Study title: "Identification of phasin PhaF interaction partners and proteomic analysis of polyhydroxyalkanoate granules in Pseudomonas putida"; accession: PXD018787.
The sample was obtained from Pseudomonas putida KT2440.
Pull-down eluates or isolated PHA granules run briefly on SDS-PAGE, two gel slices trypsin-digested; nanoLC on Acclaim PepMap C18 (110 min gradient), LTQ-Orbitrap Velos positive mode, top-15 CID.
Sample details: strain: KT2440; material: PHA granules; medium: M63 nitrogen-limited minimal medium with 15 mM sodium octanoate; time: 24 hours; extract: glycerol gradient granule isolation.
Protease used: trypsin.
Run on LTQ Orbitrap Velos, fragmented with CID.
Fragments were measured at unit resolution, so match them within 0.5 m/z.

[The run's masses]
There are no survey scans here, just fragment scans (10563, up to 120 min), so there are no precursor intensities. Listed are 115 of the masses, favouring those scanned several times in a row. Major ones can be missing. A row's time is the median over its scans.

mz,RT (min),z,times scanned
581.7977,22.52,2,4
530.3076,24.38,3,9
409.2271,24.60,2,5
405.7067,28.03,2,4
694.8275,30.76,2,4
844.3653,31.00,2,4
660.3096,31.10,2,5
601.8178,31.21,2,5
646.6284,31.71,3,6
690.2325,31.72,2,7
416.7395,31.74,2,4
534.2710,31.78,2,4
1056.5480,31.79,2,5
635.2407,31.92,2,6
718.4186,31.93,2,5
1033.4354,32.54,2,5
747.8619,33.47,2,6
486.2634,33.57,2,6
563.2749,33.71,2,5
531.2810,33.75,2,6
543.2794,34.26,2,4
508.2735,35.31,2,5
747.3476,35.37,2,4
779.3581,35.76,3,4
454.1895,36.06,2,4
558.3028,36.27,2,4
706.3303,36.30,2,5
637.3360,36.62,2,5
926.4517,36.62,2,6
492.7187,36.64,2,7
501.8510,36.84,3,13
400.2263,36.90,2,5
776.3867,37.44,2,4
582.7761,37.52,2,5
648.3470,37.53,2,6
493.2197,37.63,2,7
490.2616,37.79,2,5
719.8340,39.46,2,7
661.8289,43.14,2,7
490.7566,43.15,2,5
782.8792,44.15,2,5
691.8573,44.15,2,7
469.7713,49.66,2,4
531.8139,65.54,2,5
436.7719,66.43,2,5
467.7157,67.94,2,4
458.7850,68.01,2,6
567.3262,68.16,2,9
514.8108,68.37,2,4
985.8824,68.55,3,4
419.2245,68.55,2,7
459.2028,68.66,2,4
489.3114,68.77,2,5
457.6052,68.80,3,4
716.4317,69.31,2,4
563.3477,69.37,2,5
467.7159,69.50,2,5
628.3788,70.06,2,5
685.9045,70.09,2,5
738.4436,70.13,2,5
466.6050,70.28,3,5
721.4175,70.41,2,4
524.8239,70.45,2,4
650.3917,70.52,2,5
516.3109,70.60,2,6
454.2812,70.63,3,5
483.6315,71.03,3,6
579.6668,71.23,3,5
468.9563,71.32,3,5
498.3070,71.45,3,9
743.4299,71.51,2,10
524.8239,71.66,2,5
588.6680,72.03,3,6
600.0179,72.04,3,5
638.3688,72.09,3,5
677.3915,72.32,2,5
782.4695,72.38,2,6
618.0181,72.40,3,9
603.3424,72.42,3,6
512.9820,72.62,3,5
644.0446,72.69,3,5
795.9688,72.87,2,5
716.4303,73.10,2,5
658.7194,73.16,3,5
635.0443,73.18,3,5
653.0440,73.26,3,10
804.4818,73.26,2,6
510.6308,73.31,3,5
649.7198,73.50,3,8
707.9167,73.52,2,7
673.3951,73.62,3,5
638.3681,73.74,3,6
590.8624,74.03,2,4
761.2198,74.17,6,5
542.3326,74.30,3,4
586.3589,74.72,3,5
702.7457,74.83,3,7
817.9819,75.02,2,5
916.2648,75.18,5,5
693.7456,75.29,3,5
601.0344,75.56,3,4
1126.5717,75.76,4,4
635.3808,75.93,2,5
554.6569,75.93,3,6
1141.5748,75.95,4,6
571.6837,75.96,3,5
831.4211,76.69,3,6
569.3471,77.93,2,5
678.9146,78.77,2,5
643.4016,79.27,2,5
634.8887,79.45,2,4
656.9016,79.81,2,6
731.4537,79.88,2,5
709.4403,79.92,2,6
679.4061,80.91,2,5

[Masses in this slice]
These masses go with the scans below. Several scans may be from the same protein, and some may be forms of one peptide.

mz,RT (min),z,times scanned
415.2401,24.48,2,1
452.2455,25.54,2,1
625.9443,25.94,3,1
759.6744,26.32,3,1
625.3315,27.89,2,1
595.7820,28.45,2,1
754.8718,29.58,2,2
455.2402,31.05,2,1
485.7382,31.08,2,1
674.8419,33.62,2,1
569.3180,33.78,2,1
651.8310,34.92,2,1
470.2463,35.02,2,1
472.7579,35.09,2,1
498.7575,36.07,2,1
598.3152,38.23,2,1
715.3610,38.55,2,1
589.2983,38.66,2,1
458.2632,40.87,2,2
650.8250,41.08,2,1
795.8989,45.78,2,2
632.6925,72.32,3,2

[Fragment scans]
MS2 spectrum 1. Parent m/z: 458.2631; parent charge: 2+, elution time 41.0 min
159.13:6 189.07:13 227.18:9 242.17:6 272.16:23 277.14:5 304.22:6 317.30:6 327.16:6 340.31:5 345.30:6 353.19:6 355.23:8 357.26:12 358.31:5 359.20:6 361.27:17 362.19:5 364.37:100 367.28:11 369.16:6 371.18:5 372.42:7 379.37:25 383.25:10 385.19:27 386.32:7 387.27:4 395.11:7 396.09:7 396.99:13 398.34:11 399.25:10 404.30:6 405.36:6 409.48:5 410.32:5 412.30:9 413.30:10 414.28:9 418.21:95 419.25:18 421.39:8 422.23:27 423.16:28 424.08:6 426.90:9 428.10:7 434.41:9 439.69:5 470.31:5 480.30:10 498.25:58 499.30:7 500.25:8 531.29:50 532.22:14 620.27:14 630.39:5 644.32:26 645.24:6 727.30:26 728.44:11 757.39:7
Best match: SALLLGGER (confident)
Protein: Poly(3-hydroxyalkanoate) polymerase 2 (phaC-II, Q88D23)
Assigned peaks:
* 304.22 = y2
* 361.27 = y3
* 418.21 = y4
* 531.29 = y5
* 644.32 = y6
* 757.39 = y7
* 379.37 = y7 2+
* 159.13 = b2
* 272.16 = b3
* 385.19 = b4
* 498.25 = b5
* 367.28 = b4-H2O
* 480.30 = b5-H2O
* 357.26 = a4
* 470.31 = a5
* 362.19 = y3 isotope
* 386.32 = b4 isotope
* 419.25 = y4 isotope
* 499.30 = b5 isotope
* 532.22 = y5 isotope
* 645.24 = y6 isotope

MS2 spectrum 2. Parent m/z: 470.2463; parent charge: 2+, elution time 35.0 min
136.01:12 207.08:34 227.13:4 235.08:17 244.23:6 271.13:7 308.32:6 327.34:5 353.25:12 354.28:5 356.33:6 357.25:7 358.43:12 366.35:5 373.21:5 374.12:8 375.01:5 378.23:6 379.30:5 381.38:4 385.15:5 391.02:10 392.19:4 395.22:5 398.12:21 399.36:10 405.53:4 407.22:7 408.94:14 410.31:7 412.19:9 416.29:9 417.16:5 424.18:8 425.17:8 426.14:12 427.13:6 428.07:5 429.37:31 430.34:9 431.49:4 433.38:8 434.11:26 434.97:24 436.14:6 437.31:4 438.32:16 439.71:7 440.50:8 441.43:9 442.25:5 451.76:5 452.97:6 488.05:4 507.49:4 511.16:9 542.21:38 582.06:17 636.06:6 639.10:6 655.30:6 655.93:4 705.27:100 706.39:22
Best match: AYYLANPK (confident)
Protein: Poly(3-hydroxyalkanoate) polymerase 2 (phaC-II, Q88D23)
Assigned peaks:
* 244.23 = y2
* 429.37 = y4
* 542.21 = y5
* 705.27 = y6
* 353.25 = y6 2+
* 235.08 = b2
* 398.12 = b3
* 511.16 = b4
* 582.06 = b5
* 227.13 = y2-NH3
* 412.19 = y4-NH3
* 207.08 = a2
* 136.01 = immonium Y
* 430.34 = y4 isotope
* 706.39 = y6 isotope

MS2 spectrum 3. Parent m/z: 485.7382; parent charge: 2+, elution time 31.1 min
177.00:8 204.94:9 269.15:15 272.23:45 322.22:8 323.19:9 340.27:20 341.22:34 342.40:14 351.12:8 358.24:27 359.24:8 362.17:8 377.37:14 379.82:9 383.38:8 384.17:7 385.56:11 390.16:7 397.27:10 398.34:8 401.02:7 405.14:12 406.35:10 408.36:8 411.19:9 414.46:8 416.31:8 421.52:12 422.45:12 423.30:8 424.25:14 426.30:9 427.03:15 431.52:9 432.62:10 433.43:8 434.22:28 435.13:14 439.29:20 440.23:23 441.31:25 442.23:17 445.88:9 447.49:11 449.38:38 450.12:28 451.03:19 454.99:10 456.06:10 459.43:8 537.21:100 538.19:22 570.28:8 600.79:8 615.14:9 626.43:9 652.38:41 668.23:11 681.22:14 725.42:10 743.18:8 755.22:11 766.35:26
Best match: GFNDPPAPR (confident)
Protein: RND efflux transporter (PP_1517, Q88MQ3)
Assigned peaks:
* 272.23 = y2
* 440.23 = y4
* 537.21 = y5
* 269.15 = y5 2+
* 652.38 = y6
* 766.35 = y7
* 434.22 = b4
* 177.00 = a2
* 538.19 = y5 isotope

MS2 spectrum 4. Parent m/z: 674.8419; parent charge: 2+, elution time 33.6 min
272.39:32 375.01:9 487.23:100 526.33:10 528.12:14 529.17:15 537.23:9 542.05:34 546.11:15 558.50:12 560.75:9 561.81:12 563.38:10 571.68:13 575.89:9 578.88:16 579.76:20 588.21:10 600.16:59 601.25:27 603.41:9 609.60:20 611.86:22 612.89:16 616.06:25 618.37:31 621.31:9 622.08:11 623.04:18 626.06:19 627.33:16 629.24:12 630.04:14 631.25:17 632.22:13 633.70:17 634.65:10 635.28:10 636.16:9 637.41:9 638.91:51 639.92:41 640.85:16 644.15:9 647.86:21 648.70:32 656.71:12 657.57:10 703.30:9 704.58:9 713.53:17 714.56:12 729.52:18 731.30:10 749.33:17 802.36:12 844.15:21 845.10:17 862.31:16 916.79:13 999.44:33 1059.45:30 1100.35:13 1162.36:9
Best match: M(+15.99)TTGTQIISQPR (confident)
Protein: Protease HtpX (htpX, Q88LQ8)
Assigned peaks:
* 272.39 = y2
* 487.23 = y4
* 600.16 = y5
* 713.53 = y6
* 999.44 = y9
* 749.33 = b7
* 862.31 = b8
* 618.37 = b6-H2O
* 731.30 = b7-H2O
* 1059.45 = b10-H2O
* 601.25 = y5 isotope

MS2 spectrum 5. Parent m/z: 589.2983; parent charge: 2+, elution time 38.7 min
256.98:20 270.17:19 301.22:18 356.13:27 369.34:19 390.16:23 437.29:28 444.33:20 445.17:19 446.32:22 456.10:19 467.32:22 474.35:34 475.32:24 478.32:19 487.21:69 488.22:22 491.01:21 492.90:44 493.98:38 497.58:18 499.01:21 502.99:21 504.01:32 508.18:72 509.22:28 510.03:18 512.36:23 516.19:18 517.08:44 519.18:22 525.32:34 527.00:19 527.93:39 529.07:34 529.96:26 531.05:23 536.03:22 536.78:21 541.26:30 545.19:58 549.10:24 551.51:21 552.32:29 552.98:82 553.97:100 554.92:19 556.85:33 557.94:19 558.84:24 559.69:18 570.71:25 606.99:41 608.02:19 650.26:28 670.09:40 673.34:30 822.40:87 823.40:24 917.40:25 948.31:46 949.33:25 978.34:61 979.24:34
Best match: (+57.02)-AAGVSQVAFDR (leaning)
Protein: Large ribosomal subunit protein uL18 (rplR, Q88QL9), if the peptide is right
Assigned peaks:
* 437.29 = y3
* 508.18 = y4
* 606.99 = y5
* 822.40 = y7
* 978.34 = y9
* 525.32 = y10 2+
* 256.98 = b3
* 356.13 = b4
* 670.09 = b7
* 509.22 = y4 isotope
* 608.02 = y5 isotope
* 823.40 = y7 isotope
* 979.24 = y9 isotope

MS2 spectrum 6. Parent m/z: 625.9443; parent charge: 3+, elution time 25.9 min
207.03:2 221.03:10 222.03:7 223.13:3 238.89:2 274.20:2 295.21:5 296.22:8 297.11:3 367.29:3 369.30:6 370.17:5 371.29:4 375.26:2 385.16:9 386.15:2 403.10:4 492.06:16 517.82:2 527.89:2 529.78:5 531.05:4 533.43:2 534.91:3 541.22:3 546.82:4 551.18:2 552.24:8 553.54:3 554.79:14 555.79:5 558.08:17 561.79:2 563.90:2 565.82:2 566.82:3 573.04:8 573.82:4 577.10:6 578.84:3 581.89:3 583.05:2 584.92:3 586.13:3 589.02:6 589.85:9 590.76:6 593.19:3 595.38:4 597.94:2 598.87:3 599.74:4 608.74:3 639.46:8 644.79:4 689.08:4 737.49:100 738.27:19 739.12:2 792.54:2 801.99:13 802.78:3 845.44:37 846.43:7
Best match: GESEPVTDNETEEGRAR (fairly confident)
Protein: OmpA family protein (PP_1122, Q88NT2)
Assigned peaks:
* 737.49 = y13 2+
* 492.06 = y13 3+
* 801.99 = y14 2+
* 845.44 = y15 2+
* 274.20 = b3
* 403.10 = b4
* 558.08 = y15-H2O 3+
* 385.16 = b4-H2O or y3-NH3

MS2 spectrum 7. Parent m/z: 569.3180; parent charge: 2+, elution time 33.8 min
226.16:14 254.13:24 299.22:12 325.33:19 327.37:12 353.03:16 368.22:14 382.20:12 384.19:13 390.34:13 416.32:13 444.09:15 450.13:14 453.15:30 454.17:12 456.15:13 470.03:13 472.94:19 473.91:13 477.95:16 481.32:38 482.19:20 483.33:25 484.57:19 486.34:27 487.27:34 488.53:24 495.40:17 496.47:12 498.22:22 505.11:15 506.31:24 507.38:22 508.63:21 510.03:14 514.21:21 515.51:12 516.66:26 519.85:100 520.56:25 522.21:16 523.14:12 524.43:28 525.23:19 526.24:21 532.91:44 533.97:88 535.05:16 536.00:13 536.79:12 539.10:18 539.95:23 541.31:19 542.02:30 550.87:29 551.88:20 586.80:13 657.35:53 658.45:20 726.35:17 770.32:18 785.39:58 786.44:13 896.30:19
Best match: VPGVQVAPTGGR (confident)
Protein: TonB-dependent receptor, B12 family (PP_0525, Q88QG8)
Assigned peaks:
* 390.34 = y4
* 487.27 = y5
* 657.35 = y7
* 785.39 = y8
* 519.85 = y11 2+
* 254.13 = b3
* 481.32 = b5
* 541.31 = y6-NH3
* 226.16 = a3
* 658.45 = y7 isotope
* 786.44 = y8 isotope

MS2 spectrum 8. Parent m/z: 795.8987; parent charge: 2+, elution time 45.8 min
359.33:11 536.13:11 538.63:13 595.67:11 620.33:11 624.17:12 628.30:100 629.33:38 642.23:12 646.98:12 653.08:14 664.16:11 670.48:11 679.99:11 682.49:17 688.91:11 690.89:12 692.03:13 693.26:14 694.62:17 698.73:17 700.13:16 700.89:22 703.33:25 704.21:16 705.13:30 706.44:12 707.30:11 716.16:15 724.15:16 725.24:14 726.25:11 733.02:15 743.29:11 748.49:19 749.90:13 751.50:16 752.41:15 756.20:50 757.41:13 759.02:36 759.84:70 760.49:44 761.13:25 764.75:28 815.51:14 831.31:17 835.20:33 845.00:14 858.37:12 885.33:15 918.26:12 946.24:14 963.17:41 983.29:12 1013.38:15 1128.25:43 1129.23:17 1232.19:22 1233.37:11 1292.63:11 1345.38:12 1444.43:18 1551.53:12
Best match: ADIYDQEQPATLVK (confident)
Protein: RND efflux transporter (PP_1517, Q88MQ3)
Assigned peaks:
* 628.30 = y6
* 756.20 = y7
* 885.33 = y8
* 1013.38 = y9
* 1128.25 = y10
* 760.49 = y13 2+
* 835.20 = b7
* 963.17 = b8
* 1232.19 = b11
* 1345.38 = b12
* 1444.43 = b13
* 688.91 = b6-NH3
* 946.24 = b8-NH3
* 629.33 = y6 isotope
* 1129.23 = y10 isotope
* 1233.37 = b11 isotope

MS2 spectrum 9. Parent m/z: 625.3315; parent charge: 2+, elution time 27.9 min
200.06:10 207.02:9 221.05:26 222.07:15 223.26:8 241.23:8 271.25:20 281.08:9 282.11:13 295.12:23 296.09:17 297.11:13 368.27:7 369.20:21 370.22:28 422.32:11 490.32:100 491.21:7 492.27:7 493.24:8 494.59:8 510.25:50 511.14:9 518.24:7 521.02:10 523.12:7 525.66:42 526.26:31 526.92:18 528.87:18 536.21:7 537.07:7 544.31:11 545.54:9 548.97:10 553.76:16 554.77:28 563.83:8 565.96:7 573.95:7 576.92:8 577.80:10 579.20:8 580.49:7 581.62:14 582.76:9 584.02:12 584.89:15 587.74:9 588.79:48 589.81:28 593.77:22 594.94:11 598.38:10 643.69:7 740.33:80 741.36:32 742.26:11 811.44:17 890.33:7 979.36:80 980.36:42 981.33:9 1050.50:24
Best match: AQAPAAPVNSPAR (confident)
Protein: Inner membrane metabolite transport protein YhjE (yhjE, Q88MW0)
Assigned peaks:
* 544.31 = y5
* 740.33 = y7
* 811.44 = y8
* 979.36 = y10
* 490.32 = y10 2+
* 1050.50 = y11
* 525.66 = y11 2+
* 200.06 = b2
* 271.25 = b3
* 368.27 = b4
* 510.25 = b6
* 493.24 = b6-NH3
* 890.33 = b10-NH3
* 511.14 = b6 isotope
* 741.36 = y7 isotope
* 980.36 = y10 isotope

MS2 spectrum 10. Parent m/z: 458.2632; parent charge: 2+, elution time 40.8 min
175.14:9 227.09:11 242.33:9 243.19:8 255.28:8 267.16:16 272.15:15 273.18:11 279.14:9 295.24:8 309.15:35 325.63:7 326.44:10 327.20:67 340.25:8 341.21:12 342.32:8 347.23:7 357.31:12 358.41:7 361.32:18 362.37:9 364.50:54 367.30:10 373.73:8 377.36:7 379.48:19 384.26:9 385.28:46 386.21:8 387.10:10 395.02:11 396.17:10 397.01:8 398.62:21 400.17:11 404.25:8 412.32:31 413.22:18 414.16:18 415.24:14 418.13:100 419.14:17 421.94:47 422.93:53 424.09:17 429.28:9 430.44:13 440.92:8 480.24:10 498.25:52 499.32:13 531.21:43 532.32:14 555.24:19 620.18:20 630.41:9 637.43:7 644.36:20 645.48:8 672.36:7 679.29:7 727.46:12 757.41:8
The same precursor as scan 1 and at about the same time. Shared peaks include scan 1's b3, b4, b5, y4, y5, y6 and y7.
Best match: SALLLGGER (confident)
Protein: Poly(3-hydroxyalkanoate) polymerase 2 (phaC-II, Q88D23)
Assigned peaks:
* 175.14 = y1
* 418.13 = y4
* 531.21 = y5
* 644.36 = y6
* 757.41 = y7
* 272.15 = b3
* 385.28 = b4
* 498.25 = b5
* 555.24 = b6
* 400.17 = y4-H2O
* 480.24 = b5-H2O
* 386.21 = b4 isotope
* 419.14 = y4 isotope
* 499.32 = b5 isotope
* 532.32 = y5 isotope
* 645.48 = y6 isotope

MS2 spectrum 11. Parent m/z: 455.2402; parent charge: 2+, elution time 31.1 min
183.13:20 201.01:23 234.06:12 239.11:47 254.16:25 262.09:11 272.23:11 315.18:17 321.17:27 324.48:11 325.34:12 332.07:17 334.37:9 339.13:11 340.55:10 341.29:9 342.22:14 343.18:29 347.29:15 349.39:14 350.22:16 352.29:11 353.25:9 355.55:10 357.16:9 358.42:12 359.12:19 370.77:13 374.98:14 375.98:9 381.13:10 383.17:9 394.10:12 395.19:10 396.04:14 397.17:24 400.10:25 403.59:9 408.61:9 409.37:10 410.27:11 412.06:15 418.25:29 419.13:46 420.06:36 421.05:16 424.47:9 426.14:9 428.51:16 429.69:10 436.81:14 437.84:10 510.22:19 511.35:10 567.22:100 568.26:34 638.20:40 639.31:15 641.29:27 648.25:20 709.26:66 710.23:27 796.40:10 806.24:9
Best match: LSAAGYTAR (confident)
Protein: Oxidoreductase, short-chain dehydrogenase/reductase family (PP_1274, Q88ND8)
Assigned peaks:
* 510.22 = y4
* 567.22 = y5
* 638.20 = y6
* 709.26 = y7
* 796.40 = y8
* 201.01 = b2
* 343.18 = b4
* 400.10 = b5
* 254.16 = b3-H2O
* 568.26 = y5 isotope
* 639.31 = y6 isotope
* 710.23 = y7 isotope

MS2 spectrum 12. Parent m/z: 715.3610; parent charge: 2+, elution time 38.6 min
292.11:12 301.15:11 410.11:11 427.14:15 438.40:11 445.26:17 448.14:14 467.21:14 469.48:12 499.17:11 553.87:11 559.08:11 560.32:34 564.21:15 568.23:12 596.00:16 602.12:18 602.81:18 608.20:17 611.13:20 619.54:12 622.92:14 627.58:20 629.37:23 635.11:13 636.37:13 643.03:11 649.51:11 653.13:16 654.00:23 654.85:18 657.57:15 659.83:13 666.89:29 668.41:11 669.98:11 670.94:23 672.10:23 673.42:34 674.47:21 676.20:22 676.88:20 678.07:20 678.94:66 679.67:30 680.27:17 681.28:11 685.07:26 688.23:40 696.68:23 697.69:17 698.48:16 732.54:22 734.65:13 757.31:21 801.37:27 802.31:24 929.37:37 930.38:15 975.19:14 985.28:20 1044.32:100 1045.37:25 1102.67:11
Best match: ASQVDGAQLDGQLK (confident)
Protein: ATPase (PP_0919, Q88PD1)
Assigned peaks:
* 445.26 = y4
* 560.32 = y5
* 673.42 = y6
* 801.37 = y7
* 929.37 = y9
* 1044.32 = y10
* 636.37 = y12 2+
* 679.67 = y13 2+
* 629.37 = b7
* 757.31 = b8
* 985.28 = b10
* 427.14 = y4-H2O
* 930.38 = y9 isotope
* 1045.37 = y10 isotope

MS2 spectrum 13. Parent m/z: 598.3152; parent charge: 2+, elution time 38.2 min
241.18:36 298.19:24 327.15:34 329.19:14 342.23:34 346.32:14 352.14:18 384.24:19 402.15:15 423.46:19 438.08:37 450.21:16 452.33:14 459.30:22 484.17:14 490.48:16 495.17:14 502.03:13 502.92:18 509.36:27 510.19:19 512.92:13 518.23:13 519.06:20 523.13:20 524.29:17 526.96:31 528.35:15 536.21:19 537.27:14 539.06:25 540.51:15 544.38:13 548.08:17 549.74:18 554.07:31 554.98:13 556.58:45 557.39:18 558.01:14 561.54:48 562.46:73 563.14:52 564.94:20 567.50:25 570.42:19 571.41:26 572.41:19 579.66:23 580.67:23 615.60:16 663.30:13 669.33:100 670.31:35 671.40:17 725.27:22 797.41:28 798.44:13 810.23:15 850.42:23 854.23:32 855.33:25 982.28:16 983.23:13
Best match: GPEDQPLLQAK (confident)
Protein: Apolipoprotein N-acyltransferase (lnt, Q88DN4)
Assigned peaks:
* 346.32 = y3
* 459.30 = y4
* 669.33 = y6
* 797.41 = y7
* 526.96 = b5
* 850.42 = b8
* 670.31 = y6 isotope
* 798.44 = y7 isotope

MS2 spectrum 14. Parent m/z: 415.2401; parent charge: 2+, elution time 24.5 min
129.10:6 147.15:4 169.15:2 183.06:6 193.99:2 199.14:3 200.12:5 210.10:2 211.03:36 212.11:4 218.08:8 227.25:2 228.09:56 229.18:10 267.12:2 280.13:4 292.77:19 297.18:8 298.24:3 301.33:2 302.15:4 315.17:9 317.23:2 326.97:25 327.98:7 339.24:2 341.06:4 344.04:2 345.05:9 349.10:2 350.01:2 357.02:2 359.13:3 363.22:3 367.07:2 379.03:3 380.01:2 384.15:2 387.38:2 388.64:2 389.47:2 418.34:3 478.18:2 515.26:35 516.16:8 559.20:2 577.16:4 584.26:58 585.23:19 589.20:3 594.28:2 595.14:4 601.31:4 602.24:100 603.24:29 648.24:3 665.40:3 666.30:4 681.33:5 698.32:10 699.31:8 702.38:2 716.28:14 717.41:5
Best match: LNSPTVAK (confident)
Protein: OmpA family protein (PP_1122, Q88NT2)
Assigned peaks:
* 147.15 = y1
* 218.08 = y2
* 317.23 = y3
* 515.26 = y5
* 602.24 = y6
* 716.28 = y7
* 228.09 = b2
* 315.17 = b3
* 129.10 = y1-H2O
* 292.77 = y6-H2O 2+
* 698.32 = y7-H2O
* 210.10 = b2-H2O
* 211.03 = b2-NH3
* 297.18 = b3-H2O
* 594.28 = b6-H2O
* 665.40 = b7-H2O
* 666.30 = b7-NH3
* 384.15 = a4
* 584.26 = a6 or y6-H2O
* 516.16 = y5 isotope
* 603.24 = y6 isotope
* 717.41 = y7 isotope

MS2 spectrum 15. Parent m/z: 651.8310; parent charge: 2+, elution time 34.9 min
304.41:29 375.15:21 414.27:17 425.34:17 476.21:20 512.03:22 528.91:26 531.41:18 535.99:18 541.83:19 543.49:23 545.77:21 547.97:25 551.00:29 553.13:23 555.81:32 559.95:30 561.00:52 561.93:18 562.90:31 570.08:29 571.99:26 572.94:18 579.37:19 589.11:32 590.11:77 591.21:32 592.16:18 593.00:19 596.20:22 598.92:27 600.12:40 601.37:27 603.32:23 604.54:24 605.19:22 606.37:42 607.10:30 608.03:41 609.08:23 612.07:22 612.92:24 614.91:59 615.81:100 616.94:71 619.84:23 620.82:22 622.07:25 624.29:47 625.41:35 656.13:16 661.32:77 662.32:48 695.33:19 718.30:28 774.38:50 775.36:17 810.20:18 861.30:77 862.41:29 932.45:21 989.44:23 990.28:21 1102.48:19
Best match: LAEGASLANTAER (confident)
Protein: RND efflux transporter (PP_1517, Q88MQ3)
Assigned peaks:
* 375.15 = y3
* 476.21 = y4
* 590.11 = y5
* 661.32 = y6
* 774.38 = y7
* 861.30 = y8
* 932.45 = y9
* 989.44 = y10
* 559.95 = y11 2+
* 624.29 = b7-H2O
* 695.33 = b8-H2O
* 414.27 = a5
* 591.21 = y5 isotope
* 775.36 = y7 isotope
* 862.41 = y8 isotope

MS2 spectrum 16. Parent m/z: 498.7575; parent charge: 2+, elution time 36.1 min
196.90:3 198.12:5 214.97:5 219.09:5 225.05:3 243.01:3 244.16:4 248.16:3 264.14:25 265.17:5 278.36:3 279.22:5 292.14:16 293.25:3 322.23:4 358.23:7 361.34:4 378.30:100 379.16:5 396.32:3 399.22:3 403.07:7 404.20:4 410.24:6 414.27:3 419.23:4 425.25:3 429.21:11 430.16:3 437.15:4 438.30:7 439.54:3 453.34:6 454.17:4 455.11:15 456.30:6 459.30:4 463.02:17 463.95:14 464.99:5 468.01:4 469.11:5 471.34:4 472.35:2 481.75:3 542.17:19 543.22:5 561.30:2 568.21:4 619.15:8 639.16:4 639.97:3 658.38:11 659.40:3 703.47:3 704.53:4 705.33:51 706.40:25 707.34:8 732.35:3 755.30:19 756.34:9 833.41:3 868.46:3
Relative to scan 2, the neutral mass is about 57.02 Da heavier. Recurring here: scan 2's y2, y4, y5 and y6. Shifted by that mass: that scan's b2 to 292.14, b3 to 455.11, b4 to 568.21.
Best match: (+57.02)-AYYLANPK (leaning)
Protein: Poly(3-hydroxyalkanoate) polymerase 2 (phaC-II, Q88D23), if the peptide is right
Assigned peaks:
* 244.16 = y2
* 358.23 = y3
* 429.21 = y4
* 542.17 = y5
* 705.33 = y6
* 868.46 = y7
* 292.14 = b2
* 455.11 = b3
* 568.21 = b4
* 437.15 = b3-H2O
* 833.41 = b7-NH3
* 264.14 = a2
* 430.16 = y4 isotope
* 456.30 = b3 isotope
* 543.22 = y5 isotope
* 706.40 = y6 isotope

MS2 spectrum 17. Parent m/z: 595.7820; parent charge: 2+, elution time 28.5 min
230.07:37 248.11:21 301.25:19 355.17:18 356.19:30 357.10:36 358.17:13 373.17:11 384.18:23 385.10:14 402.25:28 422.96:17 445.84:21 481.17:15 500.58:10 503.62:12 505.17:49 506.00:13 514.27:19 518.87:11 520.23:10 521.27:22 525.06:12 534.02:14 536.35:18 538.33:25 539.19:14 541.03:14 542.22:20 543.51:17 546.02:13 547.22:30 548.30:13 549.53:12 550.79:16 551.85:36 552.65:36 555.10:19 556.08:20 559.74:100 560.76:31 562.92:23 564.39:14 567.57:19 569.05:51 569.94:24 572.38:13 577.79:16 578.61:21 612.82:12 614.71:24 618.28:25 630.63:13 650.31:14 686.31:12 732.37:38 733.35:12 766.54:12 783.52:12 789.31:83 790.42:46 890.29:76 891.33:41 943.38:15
Best match: D(+57.02)GATGNIDAATK (tentative); else (+57.02)-DGATGNIDAATK (doubtful)
Protein: Large ribosomal subunit protein uL18 (rplR, Q88QL9), if the peptide is right
Assigned peaks (first sequence):
* 248.11 = y2
* 505.17 = y5
* 618.28 = y6
* 732.37 = y7
* 789.31 = y8
* 890.29 = y9
* 445.84 = y9 2+
* 481.17 = y10 2+
* 230.07 = b2
* 402.25 = b4
* 686.31 = b7
* 943.38 = b10
* 373.17 = y4-NH3
* 384.18 = b4-H2O
* 555.10 = b6-H2O
* 506.00 = y5 isotope
* 733.35 = y7 isotope
* 790.42 = y8 isotope
* 891.33 = y9 isotope

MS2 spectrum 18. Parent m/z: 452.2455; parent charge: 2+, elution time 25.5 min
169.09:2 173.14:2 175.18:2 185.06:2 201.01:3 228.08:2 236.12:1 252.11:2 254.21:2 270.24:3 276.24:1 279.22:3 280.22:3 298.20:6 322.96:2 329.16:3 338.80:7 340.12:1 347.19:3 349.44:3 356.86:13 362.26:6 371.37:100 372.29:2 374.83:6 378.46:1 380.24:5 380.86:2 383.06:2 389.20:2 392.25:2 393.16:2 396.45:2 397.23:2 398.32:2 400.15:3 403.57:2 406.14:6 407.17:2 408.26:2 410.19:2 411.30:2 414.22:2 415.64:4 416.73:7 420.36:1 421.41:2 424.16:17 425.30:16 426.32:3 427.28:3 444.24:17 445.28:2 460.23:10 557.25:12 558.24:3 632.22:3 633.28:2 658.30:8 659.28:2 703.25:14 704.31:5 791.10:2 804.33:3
Best match: GSTTLPATR (confident)
Protein: Poly(3-hydroxyalkanoate) polymerase 2 (phaC-II, Q88D23)
Assigned peaks:
* 444.24 = y4
* 658.30 = y6
* 424.16 = y8 2+
* 460.23 = b5
* 371.37 = y7-H2O 2+
* 228.08 = b3-H2O
* 557.25 = b6 or y5
* 445.28 = y4 isotope
* 659.28 = y6 isotope

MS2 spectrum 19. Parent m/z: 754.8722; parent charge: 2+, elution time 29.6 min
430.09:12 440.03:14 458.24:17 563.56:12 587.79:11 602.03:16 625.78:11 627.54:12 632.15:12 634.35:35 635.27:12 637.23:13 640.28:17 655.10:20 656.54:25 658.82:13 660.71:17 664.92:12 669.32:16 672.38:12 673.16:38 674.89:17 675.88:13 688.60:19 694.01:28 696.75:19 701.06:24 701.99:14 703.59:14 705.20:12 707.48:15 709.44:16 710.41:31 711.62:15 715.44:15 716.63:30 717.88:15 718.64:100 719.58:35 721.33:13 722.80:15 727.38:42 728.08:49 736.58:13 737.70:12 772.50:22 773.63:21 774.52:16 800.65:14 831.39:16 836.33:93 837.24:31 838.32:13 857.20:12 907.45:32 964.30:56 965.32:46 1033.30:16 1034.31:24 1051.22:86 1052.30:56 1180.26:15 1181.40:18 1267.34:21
Best match: VAASESGATTSSEALK (confident)
Protein: ATPase (PP_0919, Q88PD1)
Assigned peaks:
* 836.33 = y8
* 907.45 = y9
* 964.30 = y10
* 1051.22 = y11
* 1180.26 = y12
* 1267.34 = y13
* 705.20 = y15 2+
* 458.24 = b5
* 602.03 = b7
* 673.16 = b8
* 440.03 = b5-H2O
* 655.10 = b8-H2O
* 857.20 = b10-H2O
* 430.09 = a5
* 634.35 = y6 or y13 2+
* 837.24 = y8 isotope
* 1052.30 = y11 isotope

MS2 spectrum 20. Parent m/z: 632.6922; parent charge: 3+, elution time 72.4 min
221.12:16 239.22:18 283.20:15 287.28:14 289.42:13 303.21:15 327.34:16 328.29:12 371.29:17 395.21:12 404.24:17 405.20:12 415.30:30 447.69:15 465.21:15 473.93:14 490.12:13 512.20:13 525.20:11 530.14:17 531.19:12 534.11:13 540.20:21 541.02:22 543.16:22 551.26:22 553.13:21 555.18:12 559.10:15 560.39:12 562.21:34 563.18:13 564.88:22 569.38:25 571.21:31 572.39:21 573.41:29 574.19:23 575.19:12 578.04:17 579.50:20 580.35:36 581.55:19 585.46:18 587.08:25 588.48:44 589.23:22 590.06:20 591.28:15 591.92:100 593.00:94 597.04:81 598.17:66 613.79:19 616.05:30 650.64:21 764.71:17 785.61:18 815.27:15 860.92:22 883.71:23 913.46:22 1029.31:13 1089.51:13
Best match: not identified

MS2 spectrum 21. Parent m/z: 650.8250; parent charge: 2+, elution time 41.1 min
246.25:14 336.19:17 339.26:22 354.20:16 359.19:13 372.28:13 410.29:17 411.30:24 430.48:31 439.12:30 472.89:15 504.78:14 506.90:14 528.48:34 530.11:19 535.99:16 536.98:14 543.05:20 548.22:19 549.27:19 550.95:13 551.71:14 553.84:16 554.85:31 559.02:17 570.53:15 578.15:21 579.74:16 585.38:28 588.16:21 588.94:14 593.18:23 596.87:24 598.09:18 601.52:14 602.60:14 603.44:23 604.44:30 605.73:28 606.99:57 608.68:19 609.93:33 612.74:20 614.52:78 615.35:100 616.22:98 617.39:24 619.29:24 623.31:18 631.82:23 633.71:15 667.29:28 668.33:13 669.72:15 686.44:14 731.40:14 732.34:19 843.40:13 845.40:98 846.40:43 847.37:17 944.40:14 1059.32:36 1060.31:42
Best match: QLDVNDGEALAR (confident)
Protein: Oxidoreductase, short-chain dehydrogenase/reductase family (PP_1274, Q88ND8)
Assigned peaks:
* 246.25 = y2
* 359.19 = y3
* 430.48 = y4
* 731.40 = y7
* 845.40 = y8
* 944.40 = y9
* 472.89 = y9 2+
* 1059.32 = y10
* 339.26 = b3-H2O
* 439.12 = b4-NH3
* 667.29 = b6-H2O
* 668.33 = b6-H2O isotope
* 846.40 = y8 isotope

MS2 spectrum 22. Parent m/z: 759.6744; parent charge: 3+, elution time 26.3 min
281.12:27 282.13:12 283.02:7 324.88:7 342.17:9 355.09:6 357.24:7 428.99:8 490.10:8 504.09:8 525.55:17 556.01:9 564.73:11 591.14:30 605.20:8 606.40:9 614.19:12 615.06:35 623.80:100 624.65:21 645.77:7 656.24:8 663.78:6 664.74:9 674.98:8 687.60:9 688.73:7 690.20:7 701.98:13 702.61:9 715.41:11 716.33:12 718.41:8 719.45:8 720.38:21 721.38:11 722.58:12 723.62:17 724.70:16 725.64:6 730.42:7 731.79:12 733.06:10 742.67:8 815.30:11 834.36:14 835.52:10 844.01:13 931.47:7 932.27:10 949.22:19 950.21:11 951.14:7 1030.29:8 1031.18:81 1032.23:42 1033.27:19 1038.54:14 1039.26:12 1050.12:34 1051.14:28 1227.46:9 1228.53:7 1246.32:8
Best match: VTSQGRGESEPVTDNETEEGR (confident)
Protein: OmpA family protein (PP_1122, Q88NT2)
Assigned peaks:
* 490.10 = y4
* 591.14 = y5
* 720.38 = y6
* 834.36 = y7
* 949.22 = y8
* 1050.12 = y9
* 525.55 = y9 2+
* 1246.32 = y11
* 623.80 = y11 2+
* 731.79 = y13 2+
* 931.47 = y17 2+
* 1039.26 = y19 2+
* 815.30 = b8
* 1031.18 = b10
* 564.73 = b11 2+
* 1227.46 = b12
* 614.19 = b12 2+
* 664.74 = b13 2+
* 844.01 = b16 2+
* 932.27 = y8-NH3
* 605.20 = b12-H2O 2+
* 722.58 = b14 2+ or y13-H2O 2+
* 721.38 = y6 isotope
* 835.52 = y7 isotope
* 950.21 = y8 isotope
* 1032.23 = b10 isotope
* 1051.14 = y9 isotope
* 1228.53 = b12 isotope

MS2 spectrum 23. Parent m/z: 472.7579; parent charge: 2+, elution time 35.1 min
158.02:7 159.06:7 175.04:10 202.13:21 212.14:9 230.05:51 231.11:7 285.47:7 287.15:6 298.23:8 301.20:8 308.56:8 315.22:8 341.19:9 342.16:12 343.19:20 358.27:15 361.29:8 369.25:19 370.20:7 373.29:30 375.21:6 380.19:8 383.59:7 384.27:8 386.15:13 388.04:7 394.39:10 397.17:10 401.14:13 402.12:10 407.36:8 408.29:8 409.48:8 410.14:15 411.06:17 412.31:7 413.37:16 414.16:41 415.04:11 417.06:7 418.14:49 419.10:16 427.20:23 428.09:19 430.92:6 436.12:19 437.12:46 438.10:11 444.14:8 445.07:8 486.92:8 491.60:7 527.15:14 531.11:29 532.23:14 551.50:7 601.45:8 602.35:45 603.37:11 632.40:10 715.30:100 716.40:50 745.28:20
Best match: (+57.02)-TALALGADR (fairly confident)
Protein: Electron transfer flavoprotein subunit beta (etfB, Q88F96)
Assigned peaks:
* 175.04 = y1
* 361.29 = y3
* 418.14 = y4
* 531.11 = y5
* 602.35 = y6
* 715.30 = y7
* 358.27 = y7 2+
* 159.06 = b1
* 230.05 = b2
* 343.19 = b3
* 414.16 = b4
* 527.15 = b5
* 158.02 = y1-NH3
* 401.14 = y4-NH3
* 212.14 = b2-H2O
* 202.13 = a2
* 315.22 = a3
* 415.04 = b4 isotope
* 419.10 = y4 isotope
* 603.37 = y6 isotope
* 716.40 = y7 isotope

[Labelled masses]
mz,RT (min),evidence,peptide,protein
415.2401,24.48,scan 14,LNSPTVAK,OmpA family protein (Q88NT2)
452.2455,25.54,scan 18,GSTTLPATR,phaC-II
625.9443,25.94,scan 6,GESEPVTDNETEEGRAR,OmpA family protein (Q88NT2)
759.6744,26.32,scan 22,VTSQGRGESEPVTDNETEEGR,OmpA family protein (Q88NT2)
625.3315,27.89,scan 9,AQAPAAPVNSPAR,yhjE
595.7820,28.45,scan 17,D(+57.02)GATGNIDAATK (only a guess),"rplR, if the peptide is right"
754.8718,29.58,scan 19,VAASESGATTSSEALK,ATPase (Q88PD1)
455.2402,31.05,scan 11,LSAAGYTAR,"Oxidoreductase, short-chain dehydrogenase/reductase family (Q88ND8)"
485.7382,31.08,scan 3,GFNDPPAPR,RND efflux transporter (Q88MQ3)
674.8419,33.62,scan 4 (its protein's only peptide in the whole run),M(+15.99)TTGTQIISQPR,htpX (rests on one peptide)
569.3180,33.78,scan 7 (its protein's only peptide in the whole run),VPGVQVAPTGGR,"TonB-dependent receptor, B12 family (Q88QG8) (rests on one peptide)"
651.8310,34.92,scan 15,LAEGASLANTAER,RND efflux transporter (Q88MQ3)
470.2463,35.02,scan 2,AYYLANPK,phaC-II
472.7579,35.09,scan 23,(+57.02)-TALALGADR,etfB
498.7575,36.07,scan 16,(+57.02)-AYYLANPK (uncertain),"phaC-II, if the peptide is right"
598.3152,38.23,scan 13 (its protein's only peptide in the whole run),GPEDQPLLQAK,lnt (rests on one peptide)
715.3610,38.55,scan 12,ASQVDGAQLDGQLK,ATPase (Q88PD1)
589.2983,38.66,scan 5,(+57.02)-AAGVSQVAFDR (uncertain),"rplR, if the peptide is right"
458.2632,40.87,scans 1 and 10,SALLLGGER,phaC-II
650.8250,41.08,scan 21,QLDVNDGEALAR,"Oxidoreductase, short-chain dehydrogenase/reductase family (Q88ND8)"
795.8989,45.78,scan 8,ADIYDQEQPATLVK,RND efflux transporter (Q88MQ3)
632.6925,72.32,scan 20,"probably an ethoxylated polymer, in a series with steps of C2H4O",-

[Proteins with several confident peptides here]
- Scans 1, 2, 10 and 18: 3 peptides of Poly(3-hydroxyalkanoate) polymerase 2 (phaC-II, Q88D23). These scans cover residues 8-16, 463-471 and 493-500 of its 560 residues. Scan 16 may belong here too.
- Scans 3, 8 and 15: 3 peptides of RND efflux transporter (PP_1517, Q88MQ3). These scans cover residues 266-274, 571-583 and 817-830 of its 1021 residues.
- Scans 6, 14 and 22: 3 peptides of OmpA family protein (PP_1122, Q88NT2). These scans cover residues 185-192 and 233-255 of its 264 residues.
- Scans 11 and 21: 2 peptides of Oxidoreductase, short-chain dehydrogenase/reductase family (PP_1274, Q88ND8). These scans cover residues 41-61 of its 270 residues.
- Scans 12 and 19: 2 peptides of ATPase (PP_0919, Q88PD1). These scans cover residues 100-115 and 197-210 of its 289 residues.